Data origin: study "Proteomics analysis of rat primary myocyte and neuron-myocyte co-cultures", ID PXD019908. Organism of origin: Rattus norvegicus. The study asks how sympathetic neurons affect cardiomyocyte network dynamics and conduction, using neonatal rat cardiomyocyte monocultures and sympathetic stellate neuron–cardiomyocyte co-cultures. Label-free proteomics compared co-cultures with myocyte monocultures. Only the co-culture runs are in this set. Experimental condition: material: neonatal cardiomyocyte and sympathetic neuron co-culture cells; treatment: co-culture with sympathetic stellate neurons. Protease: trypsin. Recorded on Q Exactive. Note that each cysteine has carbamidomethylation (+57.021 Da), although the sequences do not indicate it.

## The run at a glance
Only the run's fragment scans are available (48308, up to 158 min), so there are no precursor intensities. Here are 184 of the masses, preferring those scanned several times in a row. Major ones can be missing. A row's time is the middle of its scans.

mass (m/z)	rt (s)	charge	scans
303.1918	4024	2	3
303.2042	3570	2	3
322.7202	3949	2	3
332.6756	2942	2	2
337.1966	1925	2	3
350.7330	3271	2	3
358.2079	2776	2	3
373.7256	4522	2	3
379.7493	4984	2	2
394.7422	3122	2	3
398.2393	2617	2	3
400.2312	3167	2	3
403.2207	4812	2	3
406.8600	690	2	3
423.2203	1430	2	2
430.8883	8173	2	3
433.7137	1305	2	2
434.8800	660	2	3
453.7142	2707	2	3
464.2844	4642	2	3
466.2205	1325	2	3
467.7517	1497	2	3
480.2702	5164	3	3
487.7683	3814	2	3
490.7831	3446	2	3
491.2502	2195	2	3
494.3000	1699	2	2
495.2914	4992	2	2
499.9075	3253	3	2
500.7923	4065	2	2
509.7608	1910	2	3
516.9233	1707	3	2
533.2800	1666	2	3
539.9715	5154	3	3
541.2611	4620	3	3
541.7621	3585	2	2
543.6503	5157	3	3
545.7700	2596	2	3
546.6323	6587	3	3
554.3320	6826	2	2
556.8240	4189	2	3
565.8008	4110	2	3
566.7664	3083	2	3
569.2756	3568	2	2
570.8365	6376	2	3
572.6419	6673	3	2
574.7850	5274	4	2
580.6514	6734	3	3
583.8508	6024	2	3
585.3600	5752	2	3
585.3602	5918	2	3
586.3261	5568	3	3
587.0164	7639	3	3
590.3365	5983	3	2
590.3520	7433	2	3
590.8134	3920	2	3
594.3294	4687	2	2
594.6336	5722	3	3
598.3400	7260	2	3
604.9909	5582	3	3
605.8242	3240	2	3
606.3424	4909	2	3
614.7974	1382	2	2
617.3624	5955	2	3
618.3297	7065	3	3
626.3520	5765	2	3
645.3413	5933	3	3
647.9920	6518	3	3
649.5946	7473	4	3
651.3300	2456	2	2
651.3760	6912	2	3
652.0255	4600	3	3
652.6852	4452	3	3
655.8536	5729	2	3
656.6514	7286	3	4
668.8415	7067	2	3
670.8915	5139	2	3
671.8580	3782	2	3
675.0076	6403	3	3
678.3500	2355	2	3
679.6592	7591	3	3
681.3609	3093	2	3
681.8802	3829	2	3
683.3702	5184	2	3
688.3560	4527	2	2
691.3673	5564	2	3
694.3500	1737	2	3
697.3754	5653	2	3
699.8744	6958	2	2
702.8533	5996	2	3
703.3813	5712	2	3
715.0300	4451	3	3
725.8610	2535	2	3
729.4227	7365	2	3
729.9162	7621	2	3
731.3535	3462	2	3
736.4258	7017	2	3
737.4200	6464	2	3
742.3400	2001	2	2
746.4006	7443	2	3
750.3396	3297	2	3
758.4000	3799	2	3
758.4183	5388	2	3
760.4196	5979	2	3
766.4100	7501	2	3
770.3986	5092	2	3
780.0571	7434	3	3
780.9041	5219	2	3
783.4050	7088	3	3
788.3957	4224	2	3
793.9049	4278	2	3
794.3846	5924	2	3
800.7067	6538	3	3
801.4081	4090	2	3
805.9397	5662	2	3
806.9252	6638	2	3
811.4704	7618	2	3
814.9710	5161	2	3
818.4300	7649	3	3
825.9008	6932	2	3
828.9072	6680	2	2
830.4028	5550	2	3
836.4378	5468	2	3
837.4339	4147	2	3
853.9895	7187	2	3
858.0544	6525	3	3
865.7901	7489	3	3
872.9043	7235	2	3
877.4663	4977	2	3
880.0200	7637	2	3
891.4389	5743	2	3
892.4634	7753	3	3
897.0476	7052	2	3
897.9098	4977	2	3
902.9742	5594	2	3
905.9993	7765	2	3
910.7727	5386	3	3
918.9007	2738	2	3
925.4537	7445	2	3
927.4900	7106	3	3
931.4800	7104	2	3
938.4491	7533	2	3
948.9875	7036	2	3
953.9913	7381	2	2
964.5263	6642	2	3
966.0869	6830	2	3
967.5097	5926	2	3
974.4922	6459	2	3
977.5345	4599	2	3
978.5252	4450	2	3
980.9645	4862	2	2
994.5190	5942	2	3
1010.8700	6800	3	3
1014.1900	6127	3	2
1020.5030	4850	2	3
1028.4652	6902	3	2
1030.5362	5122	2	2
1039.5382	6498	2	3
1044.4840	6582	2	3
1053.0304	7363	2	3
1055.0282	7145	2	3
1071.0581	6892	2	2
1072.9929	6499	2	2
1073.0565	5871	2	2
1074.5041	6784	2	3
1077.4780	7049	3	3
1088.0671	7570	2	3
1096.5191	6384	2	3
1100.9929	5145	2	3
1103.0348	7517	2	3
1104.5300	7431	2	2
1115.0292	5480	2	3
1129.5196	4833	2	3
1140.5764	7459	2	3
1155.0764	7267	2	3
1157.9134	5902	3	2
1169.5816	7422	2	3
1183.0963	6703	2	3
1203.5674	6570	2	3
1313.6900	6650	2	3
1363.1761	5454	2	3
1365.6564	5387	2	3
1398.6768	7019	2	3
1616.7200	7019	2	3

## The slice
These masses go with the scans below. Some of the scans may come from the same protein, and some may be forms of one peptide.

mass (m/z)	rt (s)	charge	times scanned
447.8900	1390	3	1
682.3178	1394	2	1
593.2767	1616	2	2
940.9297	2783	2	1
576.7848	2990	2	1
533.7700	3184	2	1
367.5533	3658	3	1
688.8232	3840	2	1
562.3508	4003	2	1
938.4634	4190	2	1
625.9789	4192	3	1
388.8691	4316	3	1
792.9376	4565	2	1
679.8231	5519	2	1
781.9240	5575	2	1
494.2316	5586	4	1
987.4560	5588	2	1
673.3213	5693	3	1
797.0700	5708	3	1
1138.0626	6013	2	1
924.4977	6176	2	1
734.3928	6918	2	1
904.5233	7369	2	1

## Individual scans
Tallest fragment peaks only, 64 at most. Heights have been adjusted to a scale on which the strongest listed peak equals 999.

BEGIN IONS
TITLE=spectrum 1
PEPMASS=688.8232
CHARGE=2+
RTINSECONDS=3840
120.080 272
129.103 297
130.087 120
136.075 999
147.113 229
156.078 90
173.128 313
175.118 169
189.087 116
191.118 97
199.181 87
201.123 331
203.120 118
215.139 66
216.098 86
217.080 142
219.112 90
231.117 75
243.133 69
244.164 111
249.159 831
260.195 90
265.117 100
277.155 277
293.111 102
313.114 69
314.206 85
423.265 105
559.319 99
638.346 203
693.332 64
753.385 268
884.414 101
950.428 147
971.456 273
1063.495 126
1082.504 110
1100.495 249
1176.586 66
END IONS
Possible peptides:
1. LYESMN[Deamidated]SQYLK	near certain
Ions assigned: y1-18 at 129.103, y1-17 at 130.087, immonium Y at 136.075, y1 at 147.113, int(ES-28) at 189.087, int(SQ) at 216.098, int(ES) at 217.080, a2 at 249.159, y2 at 260.195, b2 at 277.155, y3 at 423.265, y5 at 638.346, y6 at 753.385, y7 at 884.414, y8 at 971.456, y9 at 1100.495

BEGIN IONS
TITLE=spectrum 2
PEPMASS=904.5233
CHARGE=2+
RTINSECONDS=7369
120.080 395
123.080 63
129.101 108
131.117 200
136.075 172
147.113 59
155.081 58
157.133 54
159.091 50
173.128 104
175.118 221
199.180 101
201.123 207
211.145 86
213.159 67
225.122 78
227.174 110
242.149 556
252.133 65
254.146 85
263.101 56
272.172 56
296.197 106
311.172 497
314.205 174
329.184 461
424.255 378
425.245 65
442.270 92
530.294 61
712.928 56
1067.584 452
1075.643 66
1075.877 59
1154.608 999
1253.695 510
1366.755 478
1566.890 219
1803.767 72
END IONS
Possible peptides:
1. LQSILVSPLSFYTALR	very likely
Ions assigned: immonium F at 120.080, immonium Y at 136.075, int(SI-28) at 173.128, y1 at 175.118, int(IL-28) at 199.180, int(SI) at 201.123, int(PL) at 211.145, int(LV) at 213.159, b2-17 at 225.122, int(IL) at 227.174, b2 at 242.149, int(SIL-18) at 296.197, b3-18 at 311.172, int(SIL) at 314.205, b3 at 329.184, b4-18 at 424.255, b4-17 at 425.245, b4 at 442.270, y9 at 1067.584, y10 at 1154.608, y11 at 1253.695, y12 at 1366.755, y14 at 1566.890

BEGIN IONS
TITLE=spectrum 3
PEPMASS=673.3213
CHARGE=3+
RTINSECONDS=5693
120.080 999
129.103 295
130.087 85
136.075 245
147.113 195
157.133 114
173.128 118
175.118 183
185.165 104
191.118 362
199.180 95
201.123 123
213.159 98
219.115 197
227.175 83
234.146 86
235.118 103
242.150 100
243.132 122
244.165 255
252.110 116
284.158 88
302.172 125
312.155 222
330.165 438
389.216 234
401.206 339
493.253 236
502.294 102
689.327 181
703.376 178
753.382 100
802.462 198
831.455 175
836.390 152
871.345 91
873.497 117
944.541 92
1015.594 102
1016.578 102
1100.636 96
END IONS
Possible peptides: not identified

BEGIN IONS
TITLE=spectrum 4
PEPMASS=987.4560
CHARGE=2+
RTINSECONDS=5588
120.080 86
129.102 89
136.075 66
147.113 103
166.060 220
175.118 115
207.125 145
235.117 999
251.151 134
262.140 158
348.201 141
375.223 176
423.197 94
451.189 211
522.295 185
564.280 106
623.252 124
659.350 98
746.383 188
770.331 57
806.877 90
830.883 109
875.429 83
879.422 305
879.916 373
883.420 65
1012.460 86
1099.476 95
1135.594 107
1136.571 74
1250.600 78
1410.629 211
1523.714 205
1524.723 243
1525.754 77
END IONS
Possible peptides:
1. TDPHLCDFLESHFLDK	near certain
Ions assigned: immonium F at 120.080, y1-18 at 129.102, y1 at 147.113, int(PH-28) at 207.125, int(PH) at 235.117, int(HL) at 251.151, y2 at 262.140, int(PHL) at 348.201, y3 at 375.223, a4 at 423.197, b4 at 451.189, y4 at 522.295, b5 at 564.280, y5 at 659.350, y6 at 746.383, int(PHLCDF) at 770.331, y13(2+) at 830.883, y7 at 875.429, y14(2+) at 879.422, y14(2+)+i at 879.916, b9 at 1099.476, y9 at 1135.594, y10 at 1250.600, y11 at 1410.629, y12 at 1523.714, y12+i at 1524.723

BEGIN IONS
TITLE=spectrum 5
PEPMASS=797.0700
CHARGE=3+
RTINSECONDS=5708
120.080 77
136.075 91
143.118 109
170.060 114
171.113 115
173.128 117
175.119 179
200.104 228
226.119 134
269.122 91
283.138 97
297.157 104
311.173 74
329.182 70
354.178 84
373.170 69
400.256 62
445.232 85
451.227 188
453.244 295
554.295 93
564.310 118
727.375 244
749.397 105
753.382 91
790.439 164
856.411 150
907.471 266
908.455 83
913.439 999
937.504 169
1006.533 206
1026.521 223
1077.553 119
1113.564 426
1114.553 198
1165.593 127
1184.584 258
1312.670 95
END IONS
Possible peptides:
1. VAGPQPAQTGVAQASLGEYLFER	very likely
Ions assigned: immonium F at 120.080, immonium Y at 136.075, a2 at 143.118, b2 at 171.113, y1 at 175.119, int(AQ) at 200.104, y3(2+) at 226.119, int(GPQ) at 283.138, int(QPA) at 297.157, int(TGVA) at 329.182, int(AGPQ) at 354.178, y3 at 451.227, b5 at 453.244, int(PAQTGV) at 554.295, y4 at 564.310, y5 at 727.375, b8 at 749.397, y6 at 856.411, b10 at 907.471, y7 at 913.439, b11 at 1006.533, y8 at 1026.521, b12 at 1077.553, y9 at 1113.564, y10 at 1184.584, y11 at 1312.670

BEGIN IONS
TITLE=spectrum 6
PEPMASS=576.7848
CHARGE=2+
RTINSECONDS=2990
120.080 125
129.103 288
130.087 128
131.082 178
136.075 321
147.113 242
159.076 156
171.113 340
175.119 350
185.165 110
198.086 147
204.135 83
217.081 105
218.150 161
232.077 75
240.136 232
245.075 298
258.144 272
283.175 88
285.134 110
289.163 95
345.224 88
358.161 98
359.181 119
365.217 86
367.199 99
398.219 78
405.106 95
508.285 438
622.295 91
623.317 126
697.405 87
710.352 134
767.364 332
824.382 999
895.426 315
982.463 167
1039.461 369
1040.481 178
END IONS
Possible peptides:
1. LGSAGGSDYGLR	near certain
Ions assigned: int(SA-28) at 131.082, immonium Y at 136.075, int(SA) at 159.076, b2 at 171.113, y1 at 175.119, b3-18 at 240.136, b3 at 258.144, y3 at 345.224, y4 at 508.285, y5 at 623.317, y6 at 710.352, y7 at 767.364, y8 at 824.382, y9 at 895.426, y10 at 982.463, y11 at 1039.461

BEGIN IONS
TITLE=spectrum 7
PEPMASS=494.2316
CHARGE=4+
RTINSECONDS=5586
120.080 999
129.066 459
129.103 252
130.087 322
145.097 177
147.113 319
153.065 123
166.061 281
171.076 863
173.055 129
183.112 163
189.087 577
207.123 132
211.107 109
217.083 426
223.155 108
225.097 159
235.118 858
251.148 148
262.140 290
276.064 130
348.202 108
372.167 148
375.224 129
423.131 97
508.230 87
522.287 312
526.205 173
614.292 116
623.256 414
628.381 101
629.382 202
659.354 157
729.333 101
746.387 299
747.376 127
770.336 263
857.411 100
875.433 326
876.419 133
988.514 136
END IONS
Same neutral mass as scan 4, at another charge and at about the same time. Recurring here: that scan's y1, y2, y3, y5, y6 and y7.
Possible peptides:
1. TDPHLCDFLESHFLDK	near certain
Ions assigned: immonium F at 120.080, y1-18 at 129.103, y1-17 at 130.087, y1 at 147.113, a2 at 189.087, int(PH-28) at 207.123, b2 at 217.083, int(PH) at 235.118, y2 at 262.140, int(CD) at 276.064, int(PHL) at 348.202, int(SHF) at 372.167, y3 at 375.224, y5 at 659.354, y6 at 746.387, int(PHLCDF) at 770.336, y7-18 at 857.411, y7 at 875.433, y8 at 988.514

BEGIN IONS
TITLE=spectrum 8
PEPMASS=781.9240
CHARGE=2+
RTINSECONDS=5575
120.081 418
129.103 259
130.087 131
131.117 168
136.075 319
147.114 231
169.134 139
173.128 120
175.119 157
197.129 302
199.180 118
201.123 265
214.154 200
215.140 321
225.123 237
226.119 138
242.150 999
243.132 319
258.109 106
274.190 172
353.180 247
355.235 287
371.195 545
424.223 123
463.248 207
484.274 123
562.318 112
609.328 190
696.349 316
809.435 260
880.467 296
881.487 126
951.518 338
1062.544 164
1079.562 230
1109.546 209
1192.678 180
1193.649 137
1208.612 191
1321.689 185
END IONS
Possible peptides:
1. LEQLQAALSGYLEK	near certain
Ions assigned: y1-18 at 129.103, y1-17 at 130.087, immonium Y at 136.075, y1 at 147.114, int(LS-28) at 173.128, int(LS) at 201.123, int(QL-28) at 214.154, a2 at 215.140, b2-18 at 225.123, int(QL) at 242.150, b2 at 243.132, int(EQ) at 258.109, b3-18 at 353.180, b3 at 371.195, b4 at 484.274, y5 at 609.328, y6 at 696.349, y7 at 809.435, y8 at 880.467, y9 at 951.518, y10-17 at 1062.544, y10 at 1079.562, y11 at 1192.678

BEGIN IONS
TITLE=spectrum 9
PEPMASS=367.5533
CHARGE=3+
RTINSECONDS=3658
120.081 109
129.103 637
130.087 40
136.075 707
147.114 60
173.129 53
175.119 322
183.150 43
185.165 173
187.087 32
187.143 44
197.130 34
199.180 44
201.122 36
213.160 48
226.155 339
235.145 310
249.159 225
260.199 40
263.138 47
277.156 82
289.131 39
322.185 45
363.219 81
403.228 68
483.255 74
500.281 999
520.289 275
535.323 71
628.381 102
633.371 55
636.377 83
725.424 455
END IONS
Possible peptides:
1. IYVPKPLDR	near certain
Ions assigned: immonium Y at 136.075, y1 at 175.119, int(VP) at 197.130, int(PK) at 226.155, int(YV-28) at 235.145, a2 at 249.159, int(YV) at 263.138, b2 at 277.156, y6(2+) at 363.219, y3 at 403.228, y4-17 at 483.255, y4 at 500.281, y5 at 628.381, y6 at 725.424

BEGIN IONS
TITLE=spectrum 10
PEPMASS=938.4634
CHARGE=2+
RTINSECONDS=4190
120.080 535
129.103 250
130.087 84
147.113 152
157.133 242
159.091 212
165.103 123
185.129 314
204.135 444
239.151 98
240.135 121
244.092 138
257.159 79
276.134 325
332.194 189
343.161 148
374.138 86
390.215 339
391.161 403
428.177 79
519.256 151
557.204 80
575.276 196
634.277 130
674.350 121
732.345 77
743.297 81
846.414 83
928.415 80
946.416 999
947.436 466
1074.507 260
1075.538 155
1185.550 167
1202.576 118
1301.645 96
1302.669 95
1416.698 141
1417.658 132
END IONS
Possible peptides:
1. ALFQDVQKPSQDEWGK	near certain
Ions assigned: immonium F at 120.080, y1-18 at 129.103, y1-17 at 130.087, y1 at 147.113, a2 at 157.133, immonium W at 159.091, b2 at 185.129, y2 at 204.135, int(QD) at 244.092, int(QK) at 257.159, int(FQ) at 276.134, b3 at 332.194, int(QDV) at 343.161, y3 at 390.215, int(FQD) at 391.161, int(PSQD) at 428.177, y4 at 519.256, b5 at 575.276, y5 at 634.277, b6 at 674.350, int(PSQDEW) at 743.297, y14(2+) at 846.414, y8-18 at 928.415, y8 at 946.416, y9 at 1074.507, y10-17 at 1185.550, y10 at 1202.576, y11 at 1301.645, y12 at 1416.698

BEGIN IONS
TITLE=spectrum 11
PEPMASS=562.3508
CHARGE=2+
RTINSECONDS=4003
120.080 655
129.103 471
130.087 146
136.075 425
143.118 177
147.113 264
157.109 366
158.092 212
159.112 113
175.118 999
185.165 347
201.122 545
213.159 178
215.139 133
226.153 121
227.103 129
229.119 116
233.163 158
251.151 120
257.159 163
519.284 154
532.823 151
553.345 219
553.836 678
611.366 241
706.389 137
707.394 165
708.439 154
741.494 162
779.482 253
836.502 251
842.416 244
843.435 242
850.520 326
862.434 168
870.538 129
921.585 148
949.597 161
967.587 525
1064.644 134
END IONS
Possible peptides:
1. RPELVLAAVR	near certain
Ions assigned: y1-18 at 157.109, y1-17 at 158.092, y1 at 175.118, y2-17 at 257.159, p-18(2+) at 553.345, p-17(2+) at 553.836, b6 at 708.439, y7 at 741.494, b7 at 779.482, b8 at 850.520, y8 at 870.538, a9 at 921.585, b9 at 949.597, y9 at 967.587

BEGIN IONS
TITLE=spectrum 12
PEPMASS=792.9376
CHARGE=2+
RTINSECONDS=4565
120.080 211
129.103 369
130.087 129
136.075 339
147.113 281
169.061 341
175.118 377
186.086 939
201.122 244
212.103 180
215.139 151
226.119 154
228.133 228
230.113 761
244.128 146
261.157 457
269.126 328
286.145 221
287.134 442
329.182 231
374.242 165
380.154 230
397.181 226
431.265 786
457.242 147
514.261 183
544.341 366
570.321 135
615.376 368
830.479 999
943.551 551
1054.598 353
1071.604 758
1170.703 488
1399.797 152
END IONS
Possible peptides:
1. GQTQVQISQALGLNK	near certain
Ions assigned: y1-18 at 129.103, y1-17 at 130.087, y1 at 147.113, b2-17 at 169.061, b2 at 186.086, int(IS) at 201.122, int(QT-18) at 212.103, int(QV) at 228.133, int(QT) at 230.113, y2-17 at 244.128, y2 at 261.157, b3-18 at 269.126, b3 at 287.134, int(TQV) at 329.182, y3 at 374.242, b4-18 at 397.181, y4 at 431.265, int(QTQV) at 457.242, b5 at 514.261, y5 at 544.341, y6 at 615.376, y8 at 830.479, y9 at 943.551, y10-17 at 1054.598, y10 at 1071.604, y11 at 1170.703, y13 at 1399.797

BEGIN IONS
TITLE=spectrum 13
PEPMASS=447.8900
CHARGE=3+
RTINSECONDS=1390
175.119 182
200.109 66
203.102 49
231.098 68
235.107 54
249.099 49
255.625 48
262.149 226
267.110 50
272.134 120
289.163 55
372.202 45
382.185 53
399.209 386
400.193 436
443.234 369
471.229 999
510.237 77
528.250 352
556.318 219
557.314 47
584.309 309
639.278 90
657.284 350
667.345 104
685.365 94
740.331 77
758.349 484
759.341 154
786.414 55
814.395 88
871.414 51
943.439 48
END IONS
Possible peptides:
1. RDQALTEEHSR	near certain
Ions assigned: y1 at 175.119, y3(2+) at 200.109, int(TE-28) at 203.102, int(TE) at 231.098, int(EH-18) at 249.099, y4-18(2+) at 255.625, y2 at 262.149, int(EH) at 267.110, b2 at 272.134, a3 at 372.202, b3-18 at 382.185, y3 at 399.209, b3 at 400.193, a4 at 443.234, b4 at 471.229, y4-18 at 510.237, y4 at 528.250, a5 at 556.318, b5 at 584.309, y5-18 at 639.278, y5 at 657.284, b6-18 at 667.345, b6 at 685.365, y6-18 at 740.331, y6 at 758.349, b7 at 814.395, y7 at 871.414, b8 at 943.439

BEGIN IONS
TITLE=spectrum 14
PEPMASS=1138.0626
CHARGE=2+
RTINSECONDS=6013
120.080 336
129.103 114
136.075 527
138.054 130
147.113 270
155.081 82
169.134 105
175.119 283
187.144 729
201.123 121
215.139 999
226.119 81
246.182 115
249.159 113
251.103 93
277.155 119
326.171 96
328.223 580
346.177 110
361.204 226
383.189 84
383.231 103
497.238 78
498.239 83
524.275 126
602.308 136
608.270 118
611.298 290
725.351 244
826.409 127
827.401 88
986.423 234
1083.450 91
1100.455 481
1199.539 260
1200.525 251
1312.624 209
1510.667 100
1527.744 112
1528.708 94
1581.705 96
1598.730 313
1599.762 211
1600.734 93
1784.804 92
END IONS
Possible peptides:
1. TILYSVANTLVNCTNSYDVK	near certain
Ions assigned: y1-18 at 129.103, immonium Y at 136.075, y1 at 147.113, a2 at 187.144, b2 at 215.139, y2 at 246.182, int(LY-28) at 249.159, int(YS) at 251.103, int(LY) at 277.155, b3 at 328.223, y3 at 361.204, y4 at 524.275, y5 at 611.298, y6 at 725.351, y7 at 826.409, y8 at 986.423, y9-17 at 1083.450, y9 at 1100.455, y10 at 1199.539, y11 at 1312.624, y13-17 at 1510.667, y14-17 at 1581.705, y14 at 1598.730

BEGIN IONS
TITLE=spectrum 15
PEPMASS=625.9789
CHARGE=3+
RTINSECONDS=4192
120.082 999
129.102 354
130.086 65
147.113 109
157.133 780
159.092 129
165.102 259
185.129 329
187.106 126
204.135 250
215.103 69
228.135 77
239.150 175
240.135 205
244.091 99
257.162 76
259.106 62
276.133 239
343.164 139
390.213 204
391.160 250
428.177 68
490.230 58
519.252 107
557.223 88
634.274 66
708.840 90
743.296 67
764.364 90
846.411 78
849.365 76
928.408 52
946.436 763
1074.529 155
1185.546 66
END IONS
Same neutral mass as scan 10, in a different charge state and at about the same time. Shared peaks include scan 10's y1, y2, y3, y4, y5, y8, y9 and y14(2+).
Possible peptides:
1. ALFQDVQKPSQDEWGK	near certain
Ions assigned: immonium F at 120.082, y1-18 at 129.102, y1-17 at 130.086, y1 at 147.113, a2 at 157.133, immonium W at 159.092, b2 at 185.129, y2-17 at 187.106, y2 at 204.135, int(DV) at 215.103, int(VQ) at 228.135, int(QD) at 244.091, int(QK) at 257.162, int(FQ) at 276.133, int(QDV) at 343.164, y3 at 390.213, int(FQD) at 391.160, int(PSQD) at 428.177, int(FQDV) at 490.230, y4 at 519.252, int(PSQDE) at 557.223, y5 at 634.274, y12(2+) at 708.840, int(PSQDEW) at 743.296, y13-17(2+) at 764.364, y14(2+) at 846.411, y7 at 849.365, y8-18 at 928.408, y8 at 946.436, y9 at 1074.529, y10-17 at 1185.546

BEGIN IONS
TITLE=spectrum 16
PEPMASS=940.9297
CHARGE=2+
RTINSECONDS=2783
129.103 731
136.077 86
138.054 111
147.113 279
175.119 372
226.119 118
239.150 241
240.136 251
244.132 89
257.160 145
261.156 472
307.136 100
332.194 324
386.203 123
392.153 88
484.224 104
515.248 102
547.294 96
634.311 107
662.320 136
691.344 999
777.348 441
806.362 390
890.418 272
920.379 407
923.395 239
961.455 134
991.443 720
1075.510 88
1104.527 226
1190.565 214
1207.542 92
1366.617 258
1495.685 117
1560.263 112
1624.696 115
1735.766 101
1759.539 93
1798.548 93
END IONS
Possible peptides:
1. KQEEEETM[Oxidation]QQATWVK	very likely
Ions assigned: y1-18 at 129.103, y1 at 147.113, b2-18 at 239.150, b2-17 at 240.136, b2 at 257.160, b3 at 386.203, b4 at 515.248, y11 at 1366.617, y12 at 1495.685, y13 at 1624.696, y14-17 at 1735.766

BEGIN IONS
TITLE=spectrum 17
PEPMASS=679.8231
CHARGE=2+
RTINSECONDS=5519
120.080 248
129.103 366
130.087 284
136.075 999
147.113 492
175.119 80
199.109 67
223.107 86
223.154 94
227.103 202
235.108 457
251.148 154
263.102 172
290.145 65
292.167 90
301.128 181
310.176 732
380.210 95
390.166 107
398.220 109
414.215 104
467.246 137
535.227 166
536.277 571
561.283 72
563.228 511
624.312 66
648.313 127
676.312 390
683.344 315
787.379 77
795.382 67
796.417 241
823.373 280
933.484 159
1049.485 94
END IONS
Possible peptides:
1. DFYHLFPEYK	near certain
Ions assigned: immonium F at 120.080, y1-18 at 129.103, y1-17 at 130.087, immonium Y at 136.075, y1 at 147.113, int(PE-28) at 199.109, int(PE) at 227.103, a2 at 235.108, b2 at 263.102, y2-18 at 292.167, int(YH) at 301.128, y2 at 310.176, int(PEY) at 390.166, int(HLF) at 398.220, int(YHL) at 414.215, y7(2+) at 467.246, a4 at 535.227, y4 at 536.277, int(FYHL) at 561.283, b4 at 563.228, a5 at 648.313, b5 at 676.312, y5 at 683.344, a6 at 795.382, y6 at 796.417, b6 at 823.373, y7 at 933.484, b8 at 1049.485

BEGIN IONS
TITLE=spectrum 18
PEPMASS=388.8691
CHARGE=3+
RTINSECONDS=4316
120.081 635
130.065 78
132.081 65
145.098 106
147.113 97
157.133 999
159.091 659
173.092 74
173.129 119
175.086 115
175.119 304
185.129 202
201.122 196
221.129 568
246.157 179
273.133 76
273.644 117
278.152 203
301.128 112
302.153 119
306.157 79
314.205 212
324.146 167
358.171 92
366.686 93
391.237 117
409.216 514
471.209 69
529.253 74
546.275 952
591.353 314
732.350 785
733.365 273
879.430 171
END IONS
Possible peptides:
1. LATFWHYAR	near certain
Ions assigned: immonium F at 120.081, int(AT-28) at 145.098, a2 at 157.133, immonium W at 159.091, int(AT) at 173.092, y1 at 175.119, b2 at 185.129, y2 at 246.157, int(HY-28) at 273.133, y4(2+) at 273.644, int(HY) at 301.128, int(WH) at 324.146, y5-17(2+) at 358.171, y5(2+) at 366.686, y3 at 409.216, y4-17 at 529.253, y4 at 546.275, y5 at 732.350, y6 at 879.430

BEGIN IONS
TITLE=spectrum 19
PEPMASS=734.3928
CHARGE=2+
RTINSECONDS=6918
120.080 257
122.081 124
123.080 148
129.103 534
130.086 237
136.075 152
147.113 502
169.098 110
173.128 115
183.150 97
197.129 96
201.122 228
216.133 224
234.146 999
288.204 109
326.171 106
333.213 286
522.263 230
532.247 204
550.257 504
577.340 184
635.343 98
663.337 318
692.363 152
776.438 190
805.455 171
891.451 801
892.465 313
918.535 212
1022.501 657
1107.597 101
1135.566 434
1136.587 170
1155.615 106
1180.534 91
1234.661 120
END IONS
Possible peptides:
1. [Gln->pyro-Glu]-QITSHLLDMLVSK	near certain
Ions assigned: y1-18 at 129.103, y1-17 at 130.086, y1 at 147.113, a2 at 197.129, y2-18 at 216.133, y2 at 234.146, b3 at 326.171, y3 at 333.213, b5-18 at 532.247, b5 at 550.257, y5 at 577.340, b6 at 663.337, y6 at 692.363, b7 at 776.438, y7 at 805.455, b8 at 891.451, y8 at 918.535, b9 at 1022.501, b10 at 1135.566, b11 at 1234.661

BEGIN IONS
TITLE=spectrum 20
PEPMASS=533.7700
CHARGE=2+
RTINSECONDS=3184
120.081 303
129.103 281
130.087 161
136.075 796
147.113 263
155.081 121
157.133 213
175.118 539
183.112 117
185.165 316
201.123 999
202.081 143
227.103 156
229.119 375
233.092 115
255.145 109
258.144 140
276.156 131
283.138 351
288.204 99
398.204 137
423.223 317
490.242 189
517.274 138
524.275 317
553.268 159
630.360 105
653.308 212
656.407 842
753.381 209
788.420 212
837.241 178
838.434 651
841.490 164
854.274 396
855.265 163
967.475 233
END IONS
Possible peptides:
1. VESNLTFEK	very likely
Ions assigned: immonium F at 120.081, y1-18 at 129.103, y1-17 at 130.087, y1 at 147.113, a2 at 201.123, b2 at 229.119, y2-18 at 258.144, y2 at 276.156, y3 at 423.223, y4 at 524.275, y7 at 838.434, y8 at 967.475

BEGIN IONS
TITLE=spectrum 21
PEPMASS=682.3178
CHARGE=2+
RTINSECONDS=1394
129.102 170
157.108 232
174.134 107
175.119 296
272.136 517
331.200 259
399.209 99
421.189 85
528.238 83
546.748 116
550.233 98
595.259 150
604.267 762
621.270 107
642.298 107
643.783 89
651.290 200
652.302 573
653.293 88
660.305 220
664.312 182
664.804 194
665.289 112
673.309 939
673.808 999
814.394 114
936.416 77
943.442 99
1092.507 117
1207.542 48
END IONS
Against scan 13, this peptide measures about 21.97 Da heavier. The peaks in common include scan 13's b2, b7, y1 and y3. Shifted by that mass: scan 13's y4 to 550.233.
Possible peptides:
1. RDQALTEEHSR plus a sodium ion in place of a proton (+21.982 Da), site not determined	very likely
Ions assigned: y1-18 at 157.108, y1 at 175.119, b2 at 272.136, y3 at 399.209, y9(2+) at 546.748, y4 at 550.233, b10(2+) at 595.259, y10(2+) at 604.267, p-18(2+) at 673.309, p-17(2+) at 673.808, b7 at 814.394, y9 at 1092.507, y10 at 1207.542

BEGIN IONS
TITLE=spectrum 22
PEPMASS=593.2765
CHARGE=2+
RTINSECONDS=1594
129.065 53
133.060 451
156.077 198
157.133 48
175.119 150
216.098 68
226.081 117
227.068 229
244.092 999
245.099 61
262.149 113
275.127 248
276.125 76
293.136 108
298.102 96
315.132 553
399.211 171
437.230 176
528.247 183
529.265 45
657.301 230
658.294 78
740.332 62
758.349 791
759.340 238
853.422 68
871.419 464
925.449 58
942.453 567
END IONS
Against scan 13, the neutral mass is about 156.11 Da lighter. Shared peaks include that scan's y1, y2, y3, y4, y6 and y7. Moved by the same mass: scan 13's b6 to 529.265 (b5 here), b7 to 658.294 (b6 here).
Possible peptides:
1. DQALTEEHSR	near certain
Ions assigned: y1 at 175.119, a2 at 216.098, b2-18 at 226.081, b2-17 at 227.068, b2 at 244.092, y2 at 262.149, b3-17 at 298.102, b3 at 315.132, y3 at 399.211, y4 at 528.247, b5 at 529.265, y5 at 657.301, b6 at 658.294, y6-18 at 740.332, y6 at 758.349, y7-18 at 853.422, y7 at 871.419, y8-17 at 925.449, y8 at 942.453

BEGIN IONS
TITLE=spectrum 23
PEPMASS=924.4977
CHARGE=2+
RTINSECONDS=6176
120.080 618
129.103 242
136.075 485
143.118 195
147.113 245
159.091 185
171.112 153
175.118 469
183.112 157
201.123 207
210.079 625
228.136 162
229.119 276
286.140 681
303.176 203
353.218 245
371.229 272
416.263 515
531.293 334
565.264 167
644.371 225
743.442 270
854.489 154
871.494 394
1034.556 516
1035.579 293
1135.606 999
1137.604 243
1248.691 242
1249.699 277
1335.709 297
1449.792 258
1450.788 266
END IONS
Possible peptides:
1. LDGLNSLTYQVLDIQR	near certain
Ions assigned: immonium Y at 136.075, int(GL-28) at 143.118, int(GL) at 171.112, y1 at 175.118, a2 at 201.123, int(LN) at 228.136, b2 at 229.119, b3 at 286.140, y2 at 303.176, y3 at 416.263, y4 at 531.293, y5 at 644.371, y6 at 743.442, y7-17 at 854.489, y7 at 871.494, y8 at 1034.556, y9 at 1135.606, y10 at 1248.691, y10+i at 1249.699, y11 at 1335.709, y12 at 1449.792, y12+i at 1450.788

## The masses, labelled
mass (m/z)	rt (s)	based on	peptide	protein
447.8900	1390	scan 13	RDQALTEEHSR	Actn1
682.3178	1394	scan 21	RDQALTEEHSR + a sodium ion in place of a proton (+21.982 Da) (site open)	Actn1
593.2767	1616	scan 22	DQALTEEHSR	Actn1
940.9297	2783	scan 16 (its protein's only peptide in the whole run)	KQEEEETM[Oxidation]QQATWVK	Bptf (rests on one peptide)
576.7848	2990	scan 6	LGSAGGSDYGLR	Unc45b
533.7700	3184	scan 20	VESNLTFEK	Serpinb9
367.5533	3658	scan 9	IYVPKPLDR	Poglut3
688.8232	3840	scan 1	LYESMN[Deamidated]SQYLK	Ctsa
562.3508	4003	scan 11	RPELVLAAVR	Unc45b
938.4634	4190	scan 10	ALFQDVQKPSQDEWGK	Ftl1 (or a close relative)
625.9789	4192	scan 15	ALFQDVQKPSQDEWGK	Ftl1 (or a close relative)
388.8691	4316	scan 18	LATFWHYAR	Atp5mg
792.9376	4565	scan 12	GQTQVQISQALGLNK	Serpinb9
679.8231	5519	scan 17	DFYHLFPEYK	Ctsa
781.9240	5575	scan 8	LEQLQAALSGYLEK	Wdr18
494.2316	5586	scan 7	TDPHLCDFLESHFLDK	Ftl1 (or a close relative)
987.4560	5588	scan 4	TDPHLCDFLESHFLDK	Ftl1 (or a close relative)
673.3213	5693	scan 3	unlabelled	-
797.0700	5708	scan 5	VAGPQPAQTGVAQASLGEYLFER	Ftl1 (or a close relative)
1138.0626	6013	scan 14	TILYSVANTLVNCTNSYDVK	Unc45b
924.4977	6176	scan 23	LDGLNSLTYQVLDIQR	B4galt1
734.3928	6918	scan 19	[Gln->pyro-Glu]-QITSHLLDMLVSK	Unc45b
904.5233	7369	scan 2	LQSILVSPLSFYTALR	Lrrc32

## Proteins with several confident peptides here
- Scans 1 and 17: 2 peptides of Carboxypeptidase (Ctsa, A6JXC2). These scans cover residues 172-181 and 386-396 of its 493 residues.
- Scans 4, 5, 7, 10 and 15: 3 peptides of Ferritin light chain 1 (Ftl1, P02793). These scans cover residues 77-92, 122-137 and 155-177 of its 183 residues. Each could also come from a close relative.
- Scans 6, 11, 14 and 19: 4 peptides of Protein unc-45 homolog B (Unc45b, D4A8U9). These scans cover residues 192-201, 277-289, 489-500 and 568-587 of its 929 residues.
- Scans 12 and 20: 2 peptides of Serpin family B member 9 (Serpinb9, A0A8I6A0T8). These scans cover residues 70-84 and 264-272 of its 396 residues.
- Scans 13, 21 and 22: 2 peptides of Alpha-actinin-1 (Actn1, Q9Z1P2). These scans cover residues 614-624 of its 892 residues.